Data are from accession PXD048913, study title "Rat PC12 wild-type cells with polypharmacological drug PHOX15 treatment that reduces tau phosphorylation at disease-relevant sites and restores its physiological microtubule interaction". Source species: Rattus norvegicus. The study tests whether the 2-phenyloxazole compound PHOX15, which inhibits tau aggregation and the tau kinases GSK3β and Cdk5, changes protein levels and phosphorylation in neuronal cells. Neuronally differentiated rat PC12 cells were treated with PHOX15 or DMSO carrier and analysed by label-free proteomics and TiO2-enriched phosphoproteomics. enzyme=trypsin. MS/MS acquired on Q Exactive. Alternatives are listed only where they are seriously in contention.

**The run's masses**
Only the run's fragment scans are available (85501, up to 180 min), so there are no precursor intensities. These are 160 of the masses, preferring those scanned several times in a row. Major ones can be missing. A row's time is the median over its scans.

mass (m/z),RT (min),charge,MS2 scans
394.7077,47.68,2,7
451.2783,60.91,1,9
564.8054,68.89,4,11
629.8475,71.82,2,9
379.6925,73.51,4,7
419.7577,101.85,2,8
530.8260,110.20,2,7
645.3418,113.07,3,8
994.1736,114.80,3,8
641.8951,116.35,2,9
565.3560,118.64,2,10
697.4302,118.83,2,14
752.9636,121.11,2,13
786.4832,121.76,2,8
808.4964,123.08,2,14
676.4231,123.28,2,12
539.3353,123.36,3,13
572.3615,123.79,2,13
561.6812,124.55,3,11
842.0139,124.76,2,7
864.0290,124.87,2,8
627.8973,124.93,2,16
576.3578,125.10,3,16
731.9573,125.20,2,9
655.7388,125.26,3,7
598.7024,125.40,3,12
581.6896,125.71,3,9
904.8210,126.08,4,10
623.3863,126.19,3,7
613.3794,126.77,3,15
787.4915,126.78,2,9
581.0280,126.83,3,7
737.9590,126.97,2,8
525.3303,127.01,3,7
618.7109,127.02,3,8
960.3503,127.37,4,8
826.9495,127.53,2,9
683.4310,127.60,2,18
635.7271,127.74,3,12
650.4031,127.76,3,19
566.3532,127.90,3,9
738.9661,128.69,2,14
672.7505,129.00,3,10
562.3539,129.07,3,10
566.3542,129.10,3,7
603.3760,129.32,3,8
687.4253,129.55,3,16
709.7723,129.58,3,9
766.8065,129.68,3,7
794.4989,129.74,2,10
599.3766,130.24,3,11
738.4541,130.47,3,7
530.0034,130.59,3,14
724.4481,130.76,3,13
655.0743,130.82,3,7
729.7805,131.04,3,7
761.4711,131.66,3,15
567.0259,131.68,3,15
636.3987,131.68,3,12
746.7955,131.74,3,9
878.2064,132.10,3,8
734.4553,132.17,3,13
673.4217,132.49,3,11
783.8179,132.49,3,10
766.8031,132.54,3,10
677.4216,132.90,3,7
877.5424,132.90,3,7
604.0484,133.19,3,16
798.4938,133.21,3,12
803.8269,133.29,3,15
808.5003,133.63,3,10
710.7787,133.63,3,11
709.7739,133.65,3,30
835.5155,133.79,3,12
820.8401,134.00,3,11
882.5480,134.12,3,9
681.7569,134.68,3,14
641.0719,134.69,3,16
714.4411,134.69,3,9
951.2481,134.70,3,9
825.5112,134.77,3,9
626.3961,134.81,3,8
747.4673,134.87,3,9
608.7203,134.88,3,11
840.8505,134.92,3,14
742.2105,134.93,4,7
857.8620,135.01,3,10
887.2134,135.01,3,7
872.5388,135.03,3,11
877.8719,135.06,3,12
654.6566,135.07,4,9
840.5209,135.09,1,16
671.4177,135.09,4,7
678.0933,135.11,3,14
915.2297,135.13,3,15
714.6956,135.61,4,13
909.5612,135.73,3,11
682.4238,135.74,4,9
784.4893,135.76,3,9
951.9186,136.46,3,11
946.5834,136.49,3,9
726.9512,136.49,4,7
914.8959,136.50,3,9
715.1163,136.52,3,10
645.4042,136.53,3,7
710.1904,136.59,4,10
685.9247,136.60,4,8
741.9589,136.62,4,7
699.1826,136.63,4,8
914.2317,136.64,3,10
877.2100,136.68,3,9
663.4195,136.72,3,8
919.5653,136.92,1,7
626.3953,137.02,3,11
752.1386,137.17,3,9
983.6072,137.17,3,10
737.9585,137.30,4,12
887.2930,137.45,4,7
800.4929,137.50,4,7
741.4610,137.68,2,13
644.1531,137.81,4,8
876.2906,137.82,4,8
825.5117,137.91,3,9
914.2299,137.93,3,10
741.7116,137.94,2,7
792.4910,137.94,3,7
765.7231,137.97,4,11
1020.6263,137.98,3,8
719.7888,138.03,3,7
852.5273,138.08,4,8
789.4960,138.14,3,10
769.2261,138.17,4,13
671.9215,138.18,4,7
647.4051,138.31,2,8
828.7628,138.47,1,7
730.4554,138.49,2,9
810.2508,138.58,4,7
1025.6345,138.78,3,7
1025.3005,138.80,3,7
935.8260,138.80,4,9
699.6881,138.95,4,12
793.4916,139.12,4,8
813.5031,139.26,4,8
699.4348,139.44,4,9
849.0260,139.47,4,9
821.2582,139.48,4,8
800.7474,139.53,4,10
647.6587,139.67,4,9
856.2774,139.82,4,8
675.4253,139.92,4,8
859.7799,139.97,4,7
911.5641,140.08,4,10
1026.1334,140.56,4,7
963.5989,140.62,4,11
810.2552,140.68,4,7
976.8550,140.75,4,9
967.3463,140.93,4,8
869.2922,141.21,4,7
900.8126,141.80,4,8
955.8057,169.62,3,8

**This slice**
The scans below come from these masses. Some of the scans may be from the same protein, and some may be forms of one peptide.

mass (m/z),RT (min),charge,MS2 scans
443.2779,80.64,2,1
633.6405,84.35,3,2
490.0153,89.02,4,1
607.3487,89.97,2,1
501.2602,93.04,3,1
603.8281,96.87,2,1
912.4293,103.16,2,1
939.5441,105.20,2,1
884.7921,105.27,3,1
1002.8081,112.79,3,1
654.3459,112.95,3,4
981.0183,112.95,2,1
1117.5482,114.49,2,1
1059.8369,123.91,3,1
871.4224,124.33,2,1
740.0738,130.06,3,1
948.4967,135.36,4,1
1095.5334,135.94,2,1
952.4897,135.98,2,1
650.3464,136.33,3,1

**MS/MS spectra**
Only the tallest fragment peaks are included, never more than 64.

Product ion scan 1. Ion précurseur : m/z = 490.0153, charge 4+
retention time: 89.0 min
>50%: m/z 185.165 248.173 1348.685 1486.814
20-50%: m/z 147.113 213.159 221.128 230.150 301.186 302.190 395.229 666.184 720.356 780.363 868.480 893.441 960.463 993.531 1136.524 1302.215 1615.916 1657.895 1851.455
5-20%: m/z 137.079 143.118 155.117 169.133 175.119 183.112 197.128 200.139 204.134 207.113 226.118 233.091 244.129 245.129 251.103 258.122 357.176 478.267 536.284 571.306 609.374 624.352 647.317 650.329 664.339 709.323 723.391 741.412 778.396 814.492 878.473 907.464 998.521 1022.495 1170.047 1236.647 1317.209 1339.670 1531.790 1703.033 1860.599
Peptide matches:
1. VIDKDGIHNLENITFTK [confident, 99%]
Protein: Proteasome subunit beta type-2 (Psmb2, P40307)
Fragment ions: 147.113 y1+ | 185.165 a2+ | 213.159 b2+ | 230.150 y2-H2O+ | 357.176 internal-NLE | 395.229 y3+ | 478.267 y4-H2O+ | 571.306 b5+ | 741.412 b7+ | 878.473 b8+ | 1348.685 b12+

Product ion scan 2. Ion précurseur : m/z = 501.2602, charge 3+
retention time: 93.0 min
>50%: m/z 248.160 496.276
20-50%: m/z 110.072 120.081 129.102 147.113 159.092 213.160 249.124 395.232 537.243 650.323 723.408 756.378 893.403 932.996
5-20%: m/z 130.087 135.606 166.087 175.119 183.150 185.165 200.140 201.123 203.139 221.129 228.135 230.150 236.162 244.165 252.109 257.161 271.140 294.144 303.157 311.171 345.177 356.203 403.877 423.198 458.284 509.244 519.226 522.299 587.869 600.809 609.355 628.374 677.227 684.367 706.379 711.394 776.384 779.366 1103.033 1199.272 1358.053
Against scan 1, the neutral mass is about 455.27 Da lighter. The peaks in common include scan 1's y1+ and y3+. Moved by the same mass: that scan's b8+ to 423.198 (b4+ here), b12+ to 893.403 (b8+ here).
Peptide matches:
1. DGIHNLENITFTK [confident, 99%]
Protein: Proteasome subunit beta type-2 (Psmb2, P40307)
Fragment ions: 110.072 imm. H | 120.081 imm. F | 129.102 y1-H2O+ | 130.087 y1-NH3+ | 147.113 y1+ | 200.140 internal-NL-CO | 221.129 internal-TF-CO | 228.135 internal-NL | 230.150 y2-H2O+ | 248.160 y2+ | 249.124 internal-TF | 252.109 internal-HN | 395.232 y3+ | 423.198 b4+ | 496.276 y4+ | 509.244 a5+ | 519.226 b5-H2O+ | 537.243 b5+ | 609.355 y5+ | 650.323 b6+ | 706.379 y6-NH3+ | 723.408 y6+ | 779.366 b7+ | 893.403 b8+

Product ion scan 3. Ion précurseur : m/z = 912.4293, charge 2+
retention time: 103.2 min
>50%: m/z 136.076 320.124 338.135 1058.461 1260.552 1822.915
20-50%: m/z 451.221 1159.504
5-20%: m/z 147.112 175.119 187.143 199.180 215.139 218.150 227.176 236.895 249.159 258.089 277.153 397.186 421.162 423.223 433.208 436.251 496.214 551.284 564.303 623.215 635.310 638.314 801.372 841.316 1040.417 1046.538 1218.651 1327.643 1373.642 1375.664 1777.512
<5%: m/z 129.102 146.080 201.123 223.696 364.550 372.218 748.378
Peptide matches:
1. SSYLITTPC[Carbamidomethyl]YSDAFAK [confident, 99%]
Protein: AP-3 complex subunit delta-1 (Ap3d1, F7F0K5)
Fragment ions: 129.102 y1-H2O+ | 136.076 imm. Y | 147.112 y1+ | 187.143 internal-IT-CO | 199.180 internal-LI-CO | 201.123 y2-NH3+ | 215.139 internal-IT | 218.150 y2+ | 227.176 internal-LI | 249.159 internal-YL-CO | 258.089 internal-PC[Carbamidomethyl] | 277.153 internal-YL | 320.124 b3-H2O+ | 338.135 b3+ | 423.223 a4+ | 433.208 b4-H2O+ | 436.251 y4+ | 451.221 b4+ | 551.284 y5+ | 564.303 b5+ | 623.215 internal-PC[Carbamidomethyl]YSD | 638.314 y6+ | 748.378 b7-H2O+ | 801.372 y7+ | 1058.461 y9+ | 1159.504 y10+ | 1260.552 y11+ | 1373.642 y12+

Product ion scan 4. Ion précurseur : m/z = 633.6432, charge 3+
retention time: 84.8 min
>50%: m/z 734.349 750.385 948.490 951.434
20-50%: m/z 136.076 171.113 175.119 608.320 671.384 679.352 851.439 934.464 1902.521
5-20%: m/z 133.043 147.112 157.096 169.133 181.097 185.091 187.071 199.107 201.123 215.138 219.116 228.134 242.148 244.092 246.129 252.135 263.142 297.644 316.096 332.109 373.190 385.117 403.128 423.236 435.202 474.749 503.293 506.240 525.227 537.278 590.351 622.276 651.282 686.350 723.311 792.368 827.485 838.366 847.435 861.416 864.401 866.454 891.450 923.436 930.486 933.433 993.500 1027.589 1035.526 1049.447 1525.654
Peptide matches:
1. MRNGYELSPTAAANFTR [confident, 99%]
Protein: Proteasome subunit beta type-2 (Psmb2, P40307)
Fragment ions: 136.076 imm. Y | 157.096 internal-SP-CO | 171.113 internal-PT-CO | 175.119 y1+ | 181.097 internal-PT-H2O | 185.091 internal-SP | 199.107 internal-PT | 201.123 internal-LS | 423.236 y3+ | 474.749 y9++ | 537.278 y4+ | 608.320 y5+ | 622.276 b5+ | 679.352 y6+ | 750.385 y7+ | 851.439 y8+ | 864.401 b7+ | 923.436 a8+ | 930.486 y9-H2O+ | 933.433 b8-H2O+ | 948.490 y9+ | 951.434 b8+ | 1035.526 y10+

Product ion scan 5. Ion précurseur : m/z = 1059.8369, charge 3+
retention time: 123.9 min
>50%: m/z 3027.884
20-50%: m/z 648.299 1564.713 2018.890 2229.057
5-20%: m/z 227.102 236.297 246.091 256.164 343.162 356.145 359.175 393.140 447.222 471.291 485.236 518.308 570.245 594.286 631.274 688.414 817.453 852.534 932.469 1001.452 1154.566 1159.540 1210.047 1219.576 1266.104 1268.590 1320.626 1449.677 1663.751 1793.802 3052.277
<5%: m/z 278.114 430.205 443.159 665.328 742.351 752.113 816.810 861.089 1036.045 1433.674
Peptide matches:
1. [Carbamyl]-VLDNYLTSPLPEEVDETSAEDEGISQRK [likely, 80%]
Protein: Chloride intracellular channel protein 1 (Clic1, Q6MG61), if the peptide is right
Fragment ions: 227.102 internal-PE | 256.164 b2+ | 278.114 internal-NY | 343.162 internal-LDN | 356.145 internal-PEE | 393.140 internal-DNY | 485.236 b4+ | 518.308 y4+ | 631.274 b5-NH3+ | 648.299 b5+ | 688.414 y6+ | 817.453 y7+ | 932.469 y8+ | 1001.452 y18-NH3++ | 1219.576 y11+ | 1320.626 y12+ | 1449.677 y13+ | 1564.713 y14+ | 1663.751 y15+ | 2018.890 y18+ | 2229.057 y20+

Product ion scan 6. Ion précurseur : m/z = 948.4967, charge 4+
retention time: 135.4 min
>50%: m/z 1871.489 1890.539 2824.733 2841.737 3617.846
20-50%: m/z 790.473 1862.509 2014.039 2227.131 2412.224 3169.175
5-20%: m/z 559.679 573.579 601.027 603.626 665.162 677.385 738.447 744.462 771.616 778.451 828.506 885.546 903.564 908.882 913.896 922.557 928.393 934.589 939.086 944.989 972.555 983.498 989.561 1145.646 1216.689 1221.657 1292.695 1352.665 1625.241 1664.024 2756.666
Peptide matches:
1. SLFEQVDREQQGRLDVLVNNAYAGVQAILNTTTK [possible, 60%]
Protein: Dehydrogenase/reductase SDR family member 1 (Dhrs1, F7F1T8), if the peptide is right
Fragment ions: 677.385 y6+ | 790.473 y7+ | 972.555 y9-NH3+ | 989.561 y9+ | 1145.646 y11+ | 1216.689 y12+ | 2014.039 b17+ | 2227.131 b19+ | 2412.224 b21+

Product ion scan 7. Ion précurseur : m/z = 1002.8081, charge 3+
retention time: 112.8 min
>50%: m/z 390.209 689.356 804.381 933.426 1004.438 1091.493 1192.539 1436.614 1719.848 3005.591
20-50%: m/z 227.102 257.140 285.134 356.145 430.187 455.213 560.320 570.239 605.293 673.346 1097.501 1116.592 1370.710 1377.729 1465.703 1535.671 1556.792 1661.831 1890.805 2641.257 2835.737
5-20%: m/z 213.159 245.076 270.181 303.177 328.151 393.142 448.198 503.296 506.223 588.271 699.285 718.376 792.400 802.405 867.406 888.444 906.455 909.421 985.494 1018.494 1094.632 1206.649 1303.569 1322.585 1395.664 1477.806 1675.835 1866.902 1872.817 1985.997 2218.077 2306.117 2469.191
Peptide matches:
1. VLDNYLTSPLPEEVDETSAEDEGISQR [confident, 99%]
Protein: Chloride intracellular channel protein 1 (Clic1, Q6MG61)
Fragment ions: 213.159 b2+ | 227.102 internal-PE | 245.076 internal-DE | 303.177 y2+ | 356.145 internal-PEE | 390.209 y3+ | 393.142 internal-DNY | 455.213 internal-PEEV | 503.296 y4+ | 506.223 internal-LDNY | 560.320 y5+ | 570.239 internal-PEEVD | 588.271 b5-NH3+ | 605.293 b5+ | 689.356 y6+ | 699.285 internal-PEEVDE | 718.376 b6+ | 802.405 b7-NH3+ | 804.381 y7+ | 888.444 b8-H2O+ | 906.455 b8+ | 933.426 y8+ | 985.494 b9-H2O+ | 1091.493 y10+ | 1116.592 b10+ | 1192.539 y11+ | 1303.569 y12-H2O+ | 1436.614 y13+ | 1535.671 y14+ | 1872.817 y17-H2O+ | 1890.805 y17+

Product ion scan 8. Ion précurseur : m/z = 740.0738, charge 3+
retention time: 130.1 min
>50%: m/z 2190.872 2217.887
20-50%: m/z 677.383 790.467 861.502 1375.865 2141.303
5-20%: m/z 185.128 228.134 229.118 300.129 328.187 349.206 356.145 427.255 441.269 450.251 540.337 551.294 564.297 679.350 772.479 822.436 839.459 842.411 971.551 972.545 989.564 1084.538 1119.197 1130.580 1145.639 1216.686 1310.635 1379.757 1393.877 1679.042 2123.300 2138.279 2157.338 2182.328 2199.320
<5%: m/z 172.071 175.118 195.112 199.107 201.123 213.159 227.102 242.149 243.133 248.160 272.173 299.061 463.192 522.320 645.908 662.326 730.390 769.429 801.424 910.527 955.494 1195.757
Peptide matches:
1. LDVLVNNAYAGVQAILNTTTK [confident, 99%]
Protein: Dehydrogenase/reductase SDR family member 1 (Dhrs1, F7F1T8)
Fragment ions: 201.123 a2+ | 228.134 internal-AGV | 229.118 b2+ | 248.160 y2+ | 300.129 internal-NNA | 328.187 b3+ | 349.206 y3+ | 441.269 b4+ | 450.251 y4+ | 463.192 internal-NNAY | 540.337 b5+ | 564.297 y5+ | 677.383 y6+ | 790.467 y7+ | 822.436 b8-NH3+ | 839.459 b8+ | 861.502 y8+ | 971.551 y9-H2O+ | 989.564 y9+ | 1130.580 b11+ | 1145.639 y11+ | 1216.686 y12+ | 1379.757 y13+
Probably co-isolated: ALLELQLEPEELYQTFQR [z=3] - 175.118 y1+ | 185.128 b2+ | 427.255 b4+ | 551.294 y4+ | 679.350 y5+ | 842.411 y6+ | 910.527 b8+ | 955.494 y7+ | 1084.538 y8+ | 1310.635 y10+

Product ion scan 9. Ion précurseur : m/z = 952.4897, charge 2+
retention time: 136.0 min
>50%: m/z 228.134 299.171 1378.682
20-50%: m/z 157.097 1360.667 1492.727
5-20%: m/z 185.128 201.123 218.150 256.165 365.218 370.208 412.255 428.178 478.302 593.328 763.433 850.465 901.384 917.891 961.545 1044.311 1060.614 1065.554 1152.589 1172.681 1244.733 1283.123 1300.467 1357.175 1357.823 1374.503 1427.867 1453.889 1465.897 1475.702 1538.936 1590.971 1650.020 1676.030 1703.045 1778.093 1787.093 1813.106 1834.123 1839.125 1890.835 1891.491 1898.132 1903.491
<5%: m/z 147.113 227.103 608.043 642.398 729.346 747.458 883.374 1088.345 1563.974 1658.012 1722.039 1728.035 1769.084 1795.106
Peptide matches:
1. [Carbamyl]-LAALNPESNTSGLDIFAK [probable, 90%]
Protein: Chloride intracellular channel protein 1 (Clic1, Q6MG61)
Fragment ions: 147.113 y1+ | 157.097 b1+ | 185.128 internal-AL | 201.123 y2-NH3+ | 218.150 y2+ | 227.103 internal-PE | 228.134 b2+ | 256.165 internal-AAL | 299.171 b3+ | 365.218 y3+ | 370.208 internal-AALN | 412.255 b4+ | 428.178 internal-NPES | 478.302 y4+ | 593.328 y5+ | 763.433 y7+ | 850.465 y8+ | 1065.554 y10+ | 1152.589 y11+ | 1360.667 y13-H2O+ | 1378.682 y13+ | 1475.702 y14-NH3+ | 1492.727 y14+

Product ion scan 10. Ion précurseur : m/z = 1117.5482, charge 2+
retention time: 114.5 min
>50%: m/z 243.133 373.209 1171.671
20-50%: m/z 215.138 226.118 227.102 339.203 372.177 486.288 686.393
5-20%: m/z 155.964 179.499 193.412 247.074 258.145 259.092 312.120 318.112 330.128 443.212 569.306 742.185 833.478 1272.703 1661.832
Peptide matches:
1. IEEAMDGSETPQLFTVLPEK [probable, 90%]
Protein: Splicing factor 3b, subunit 2 (Predicted), isoform CRA_a (Sf3b2, A6HZ38)
Fragment ions: 215.138 a2+ | 226.118 internal-PQ | 227.102 internal-PE | 243.133 b2+ | 247.074 internal-MD | 258.145 y2-H2O+ | 259.092 internal-EE | 312.120 internal-EEA-H2O | 318.112 internal-AMD | 330.128 internal-EEA | 339.203 internal-PQL | 372.177 b3+ | 373.209 y3+ | 443.212 b4+ | 486.288 y4+ | 833.478 y7+ | 1171.671 y10+ | 1272.703 y11+

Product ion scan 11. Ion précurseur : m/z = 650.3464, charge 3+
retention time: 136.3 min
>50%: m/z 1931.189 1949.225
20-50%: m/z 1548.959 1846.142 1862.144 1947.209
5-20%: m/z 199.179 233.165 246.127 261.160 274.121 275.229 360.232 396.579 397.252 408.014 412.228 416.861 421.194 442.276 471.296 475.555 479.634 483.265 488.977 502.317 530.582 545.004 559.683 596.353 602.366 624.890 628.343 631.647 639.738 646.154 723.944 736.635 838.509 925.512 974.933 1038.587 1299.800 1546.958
Peptide matches:
1. LFC[Carbamidomethyl]LETFLSELIAHQK [probable, 90%]
Protein: Interferon regulatory factor 6 (Predicted) (Irf6, A6JH20)
Fragment ions: 233.165 a2+ | 261.160 b2+ | 412.228 y3+ | 421.194 b3+ | 483.265 y4+ | 596.353 y5+ | 925.512 y8+ | 1038.587 y9+

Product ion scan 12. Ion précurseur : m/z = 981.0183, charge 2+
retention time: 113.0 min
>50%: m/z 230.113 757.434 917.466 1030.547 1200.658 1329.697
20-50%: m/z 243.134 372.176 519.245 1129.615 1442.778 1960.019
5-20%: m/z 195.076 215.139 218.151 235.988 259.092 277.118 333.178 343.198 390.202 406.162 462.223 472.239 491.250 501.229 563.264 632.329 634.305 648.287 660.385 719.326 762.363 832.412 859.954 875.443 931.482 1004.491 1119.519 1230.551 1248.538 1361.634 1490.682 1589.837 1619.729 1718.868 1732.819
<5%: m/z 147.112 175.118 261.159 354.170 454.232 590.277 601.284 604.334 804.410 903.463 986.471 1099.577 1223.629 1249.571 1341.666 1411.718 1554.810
Peptide matches:
1. IEEFLEAVLC[Carbamidomethyl]PPRYPK [confident, 99%]
Protein: Chloride intracellular channel protein 1 (Clic1, Q6MG61)
Fragment ions: 147.112 y1+ | 215.139 a2+ | 243.134 b2+ | 259.092 internal-EE | 261.159 internal-FL | 277.118 internal-EF | 354.170 b3-H2O+ | 372.176 b3+ | 390.202 y3-NH3+ | 406.162 internal-EEF | 491.250 a4+ | 501.229 b4-H2O+ | 519.245 b4+ | 604.334 a5+ | 632.329 b5+ | 660.385 y5+ | 757.434 y6+ | 804.410 a7+ | 832.412 b7+ | 859.954 y14++ | 917.466 y7+ | 931.482 b8+ | 1030.547 y8+ | 1129.615 y9+ | 1200.658 y10+ | 1329.697 y11+ | 1442.778 y12+ | 1554.810 b13+ | 1589.837 y13+ | 1718.868 y14+
Probably co-isolated: TQLEELEDELQATEDAK [z=2] - 218.151 y2+ | 230.113 b2+ | 333.178 y3+ | 343.198 b3+ | 462.223 y4+ | 472.239 b4+ | 563.264 y5+ | 601.284 b5+ | 634.305 y6+ | 762.363 y7+ | 875.443 y8+ | 1004.491 y9+ | 1119.519 y10+ | 1361.634 y12+ | 1490.682 y13+ | 1619.729 y14+ | 1732.819 y15+

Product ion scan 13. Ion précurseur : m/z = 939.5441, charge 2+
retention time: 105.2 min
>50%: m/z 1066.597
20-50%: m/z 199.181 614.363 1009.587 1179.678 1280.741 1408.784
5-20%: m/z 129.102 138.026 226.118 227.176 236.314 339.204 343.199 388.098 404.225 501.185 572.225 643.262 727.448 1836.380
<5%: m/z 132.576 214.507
Peptide matches:
1. IIGSVQTLGPANLPLTQR [confident, 99%]
Protein: Angiotensin-converting enzyme (Ace, P47820)
Fragment ions: 199.181 a2+ | 226.118 internal-GPA | 227.176 b2+ | 339.204 internal-LGPA | 343.199 internal-QTL | 404.225 y3+ | 614.363 y5+ | 727.448 y6+ | 1009.587 y9+ | 1066.597 y10+ | 1179.678 y11+ | 1280.741 y12+ | 1408.784 y13+

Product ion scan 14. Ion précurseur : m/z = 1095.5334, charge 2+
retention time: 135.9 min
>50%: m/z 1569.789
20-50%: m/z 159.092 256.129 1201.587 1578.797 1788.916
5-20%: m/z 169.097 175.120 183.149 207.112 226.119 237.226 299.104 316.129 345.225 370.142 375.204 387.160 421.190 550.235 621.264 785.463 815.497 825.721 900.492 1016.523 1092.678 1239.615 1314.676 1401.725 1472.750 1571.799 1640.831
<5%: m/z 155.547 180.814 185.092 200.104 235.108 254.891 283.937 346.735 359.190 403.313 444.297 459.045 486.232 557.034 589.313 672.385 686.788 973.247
Peptide matches:
1. SFWEAPASLWDDINNVGLR [confident, 99%]
Protein: Dehydrogenase/reductase SDR family member 1 (Dhrs1, F7F1T8)
Fragment ions: 159.092 imm. W | 169.097 internal-AP | 175.120 y1+ | 207.112 a2+ | 235.108 b2+ | 256.129 internal-PAS | 316.129 internal-WE | 345.225 y3+ | 421.190 b3+ | 444.297 y4+ | 550.235 b4+ | 621.264 b5+ | 672.385 y6+ | 785.463 y7+ | 900.492 y8+ | 1201.587 y10+ | 1314.676 y11+ | 1401.725 y12+ | 1472.750 y13+ | 1569.789 y14+ | 1640.831 y15+

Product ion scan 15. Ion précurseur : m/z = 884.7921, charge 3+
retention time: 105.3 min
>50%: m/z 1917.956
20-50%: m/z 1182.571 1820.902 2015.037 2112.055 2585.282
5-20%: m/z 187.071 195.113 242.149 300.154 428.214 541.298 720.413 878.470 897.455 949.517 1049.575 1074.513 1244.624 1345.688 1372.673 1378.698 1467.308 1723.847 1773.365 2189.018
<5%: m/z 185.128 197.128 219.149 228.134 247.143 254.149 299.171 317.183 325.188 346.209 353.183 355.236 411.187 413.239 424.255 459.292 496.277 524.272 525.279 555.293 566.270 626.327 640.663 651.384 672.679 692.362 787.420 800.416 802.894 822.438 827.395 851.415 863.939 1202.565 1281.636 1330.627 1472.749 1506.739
Peptide matches:
1. GELQLPPPPPPGHYGAWAAQELQAK [confident, 99%]
Protein: Splicing factor 3b, subunit 2 (Predicted), isoform CRA_a (Sf3b2, A6HZ38)
Fragment ions: 187.071 b2+ | 195.113 internal-PP | 242.149 internal-LQ | 300.154 b3+ | 346.209 y3+ | 355.236 internal-LQL | 411.187 b4-NH3+ | 428.214 b4+ | 459.292 y4+ | 524.272 b5-NH3+ | 541.298 b5+ | 787.420 y7+ | 1244.624 b24-H2O++ | 1472.749 y13+ | 1723.847 y16+ | 1820.902 y17+ | 1917.956 y18+ | 2015.037 y19+ | 2112.055 y20+
Probably co-isolated: AVQGGAAAPVVGAVQPVPGMPPMTQAPR [z=3] - 299.171 b3+ | 626.327 b8+ | 897.455 y8+ | 1049.575 b13+ | 1182.571 y11+ | 1281.636 y12+ | 1378.698 y13+

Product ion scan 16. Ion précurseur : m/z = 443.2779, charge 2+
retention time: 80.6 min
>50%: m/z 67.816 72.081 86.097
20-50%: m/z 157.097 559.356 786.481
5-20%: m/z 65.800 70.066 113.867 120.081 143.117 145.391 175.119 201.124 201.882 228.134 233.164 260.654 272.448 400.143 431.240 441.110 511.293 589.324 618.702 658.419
Peptide matches:
1. VGAVASLIR [confident, 99%]
Protein: Carboxypeptidase Q (Cpq, Q6IRK9)
Fragment ions: 72.081 imm. V | 86.097 imm. L/I | 157.097 b2+ | 175.119 y1+ | 201.124 internal-SL | 228.134 b3+ | 559.356 y5+ | 658.419 y6+ | 786.481 y8+

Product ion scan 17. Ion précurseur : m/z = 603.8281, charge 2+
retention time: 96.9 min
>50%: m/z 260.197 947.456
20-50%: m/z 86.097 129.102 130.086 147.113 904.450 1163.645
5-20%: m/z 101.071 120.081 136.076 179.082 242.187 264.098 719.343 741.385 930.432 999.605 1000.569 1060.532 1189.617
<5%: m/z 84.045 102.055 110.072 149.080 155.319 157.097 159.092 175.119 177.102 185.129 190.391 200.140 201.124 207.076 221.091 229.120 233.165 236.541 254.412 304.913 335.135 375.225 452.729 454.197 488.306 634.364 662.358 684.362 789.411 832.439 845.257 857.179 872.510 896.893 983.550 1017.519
Peptide matches:
1. [Carbamyl]-YGAIRDIDLK [probable, 90%]
Protein: Serine/arginine-rich splicing factor 1 (Srsf1, A0A8I6GMR8)
Fragment ions: 86.097 imm. L/I | 129.102 y1-H2O+ | 130.086 y1-NH3+ | 136.076 imm. Y | 147.113 y1+ | 179.082 a1+ | 185.129 internal-AI | 201.124 internal-DI-CO | 207.076 b1+ | 229.120 internal-DI | 242.187 y2-H2O+ | 260.197 y2+ | 264.098 b2+ | 335.135 b3+ | 375.225 y3+ | 488.306 y4+ | 719.343 b6+ | 832.439 b7+ | 872.510 y7+ | 930.432 b8-NH3+ | 947.456 b8+ | 983.550 y9-NH3+ | 1000.569 y9+ | 1060.532 b9+

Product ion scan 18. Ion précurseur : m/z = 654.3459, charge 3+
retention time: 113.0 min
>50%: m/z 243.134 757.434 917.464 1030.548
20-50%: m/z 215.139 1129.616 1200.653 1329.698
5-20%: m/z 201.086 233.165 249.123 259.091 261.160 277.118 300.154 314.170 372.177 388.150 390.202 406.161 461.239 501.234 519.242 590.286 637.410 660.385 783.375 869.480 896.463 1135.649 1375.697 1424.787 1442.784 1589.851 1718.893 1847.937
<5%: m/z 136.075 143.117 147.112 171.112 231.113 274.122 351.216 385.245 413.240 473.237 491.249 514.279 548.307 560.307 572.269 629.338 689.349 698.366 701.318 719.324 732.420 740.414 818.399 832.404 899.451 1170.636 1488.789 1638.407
The same neutral mass as scan 12, at another charge and at about the same time. Shared peaks include that scan's y7+, y8+, y9+, y10+, y11+, y12+, y13+ and y14+.
Peptide matches:
1. IEEFLEAVLC[Carbamidomethyl]PPRYPK [confident, 99%]
Protein: Chloride intracellular channel protein 1 (Clic1, Q6MG61)
Fragment ions: 136.075 imm. Y | 143.117 internal-AV-CO | 147.112 y1+ | 171.112 internal-AV | 201.086 internal-EA | 215.139 a2+ | 233.165 internal-FL-CO | 243.134 b2+ | 249.123 internal-EF-CO | 259.091 internal-EE | 261.160 internal-FL | 274.122 internal-LC[Carbamidomethyl] | 277.118 internal-EF | 300.154 internal-EAV | 314.170 internal-LEA | 351.216 internal-PPR | 372.177 b3+ | 388.150 internal-EEF-H2O | 390.202 y3-NH3+ | 406.161 internal-EEF | 413.240 internal-LEAV | 461.239 internal-FLEA | 491.249 a4+ | 501.234 b4-H2O+ | 514.279 internal-PPRY | 519.242 b4+ | 660.385 y5+ | 740.414 y6-NH3+ | 757.434 y6+ | 832.404 b7+ | 899.451 b15-NH3++ | 917.464 y7+ | 1030.548 y8+ | 1129.616 y9+ | 1200.653 y10+ | 1329.698 y11+ | 1442.784 y12+ | 1589.851 y13+ | 1718.893 y14+ | 1847.937 y15+
Probably co-isolated: VIHDNFGIVEGLM[Oxidation]TTVHAITATQK [z=4] - 548.307 y5+ | 732.420 y7+ | 783.375 b7+ | 869.480 y8+ | 896.463 b8+

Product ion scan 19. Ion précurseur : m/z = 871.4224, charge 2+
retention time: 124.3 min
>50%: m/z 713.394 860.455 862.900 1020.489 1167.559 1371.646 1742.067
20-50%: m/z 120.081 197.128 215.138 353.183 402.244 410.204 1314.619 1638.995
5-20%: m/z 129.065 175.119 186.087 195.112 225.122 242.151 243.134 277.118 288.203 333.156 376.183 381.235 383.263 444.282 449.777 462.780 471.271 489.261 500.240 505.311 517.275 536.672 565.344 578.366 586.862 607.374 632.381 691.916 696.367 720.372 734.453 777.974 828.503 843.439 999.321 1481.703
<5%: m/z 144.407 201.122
Peptide matches:
1. EIQGFFC[Carbamidomethyl]FPVDNLR [confident, 99%]
Protein: Phosphoribosyl pyrophosphate synthase-associated protein 1 (Prpsap1, Q63468)
Fragment ions: 120.081 imm. F | 175.119 y1+ | 186.087 internal-QG | 197.128 internal-PV | 215.138 a2+ | 225.122 b2-H2O+ | 242.151 internal-IQ | 243.134 b2+ | 288.203 y2+ | 333.156 internal-QGF | 353.183 b3-H2O+ | 402.244 y3+ | 410.204 b4-H2O+ | 500.240 y4-NH3+ | 517.275 y4+ | 696.367 y6-NH3+ | 713.394 y6+ | 843.439 y7-NH3+ | 860.455 y7+ | 862.900 precursor-NH3++ | 1020.489 y8+ | 1167.559 y9+ | 1314.619 y10+ | 1371.646 y11+ | 1481.703 y12-H2O+

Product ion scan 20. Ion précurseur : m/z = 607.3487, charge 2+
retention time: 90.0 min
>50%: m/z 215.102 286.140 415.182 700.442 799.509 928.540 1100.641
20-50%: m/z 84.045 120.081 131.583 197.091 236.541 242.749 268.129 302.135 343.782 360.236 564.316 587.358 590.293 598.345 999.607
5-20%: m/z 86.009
Peptide matches:
1. [Acetyl]-ATAEVLNIGRK [confident, 99%]
Protein: Bifunctional phosphoribosylaminoimidazole carboxylase/phosphoribosylaminoimidazole succinocarboxamide synthetase (Paics, P51583)
Fragment ions: 84.045 imm. E-H2O | 197.091 b2-H2O+ | 215.102 b2+ | 268.129 b3-H2O+ | 286.140 b3+ | 302.135 internal-TAE | 360.236 y3+ | 415.182 b4+ | 587.358 y5+ | 598.345 precursor-H2O++ | 700.442 y6+ | 799.509 y7+ | 928.540 y8+ | 999.607 y9+ | 1100.641 y10+

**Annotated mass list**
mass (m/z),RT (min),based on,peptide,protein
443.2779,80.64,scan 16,VGAVASLIR,Cpq
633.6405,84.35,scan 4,MRNGYELSPTAAANFTR,Psmb2
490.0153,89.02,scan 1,VIDKDGIHNLENITFTK,Psmb2
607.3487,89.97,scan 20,[Acetyl]-ATAEVLNIGRK,Paics
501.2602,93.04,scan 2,DGIHNLENITFTK,Psmb2
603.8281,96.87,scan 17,[Carbamyl]-YGAIRDIDLK,Srsf1
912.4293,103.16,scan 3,SSYLITTPC[Carbamidomethyl]YSDAFAK,Ap3d1
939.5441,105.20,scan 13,IIGSVQTLGPANLPLTQR,Ace
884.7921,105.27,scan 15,GELQLPPPPPPGHYGAWAAQELQAK,Sf3b2
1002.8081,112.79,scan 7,VLDNYLTSPLPEEVDETSAEDEGISQR,Clic1
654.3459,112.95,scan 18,IEEFLEAVLC[Carbamidomethyl]PPRYPK,Clic1
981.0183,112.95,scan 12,IEEFLEAVLC[Carbamidomethyl]PPRYPK,Clic1
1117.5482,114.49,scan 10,IEEAMDGSETPQLFTVLPEK,Sf3b2
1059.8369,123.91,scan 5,[Carbamyl]-VLDNYLTSPLPEEVDETSAEDEGISQRK (uncertain),"Clic1, if the peptide is right"
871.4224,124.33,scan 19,EIQGFFC[Carbamidomethyl]FPVDNLR,Prpsap1
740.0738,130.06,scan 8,LDVLVNNAYAGVQAILNTTTK,Dhrs1
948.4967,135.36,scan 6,SLFEQVDREQQGRLDVLVNNAYAGVQAILNTTTK (uncertain),"Dhrs1, if the peptide is right"
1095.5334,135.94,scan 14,SFWEAPASLWDDINNVGLR,Dhrs1
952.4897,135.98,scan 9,[Carbamyl]-LAALNPESNTSGLDIFAK,Clic1
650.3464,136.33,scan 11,LFC[Carbamidomethyl]LETFLSELIAHQK,Irf6

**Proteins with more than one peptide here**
- Scans 1, 2 and 4: 3 peptides of Proteasome subunit beta type-2 (Psmb2, P40307). These scans cover residues 69-85 and 182-198 of its 201 residues.
- Scans 7, 9, 12 and 18: 3 peptides of Chloride intracellular channel protein 1 (Clic1, Q6MG61). These scans cover residues 80-113 and 139-165 of its 241 residues. Scan 5 may belong here too.
- Scans 8 and 14: 2 peptides of Dehydrogenase/reductase SDR family member 1 (Dhrs1, F7F1T8). These scans cover residues 86-125 of its 313 residues. Scan 6 may belong here too.
- Scans 10 and 15: 2 peptides of Splicing factor 3b, subunit 2 (Predicted), isoform CRA_a (Sf3b2, A6HZ38). These scans cover residues 11-35 and 754-773 of its 878 residues.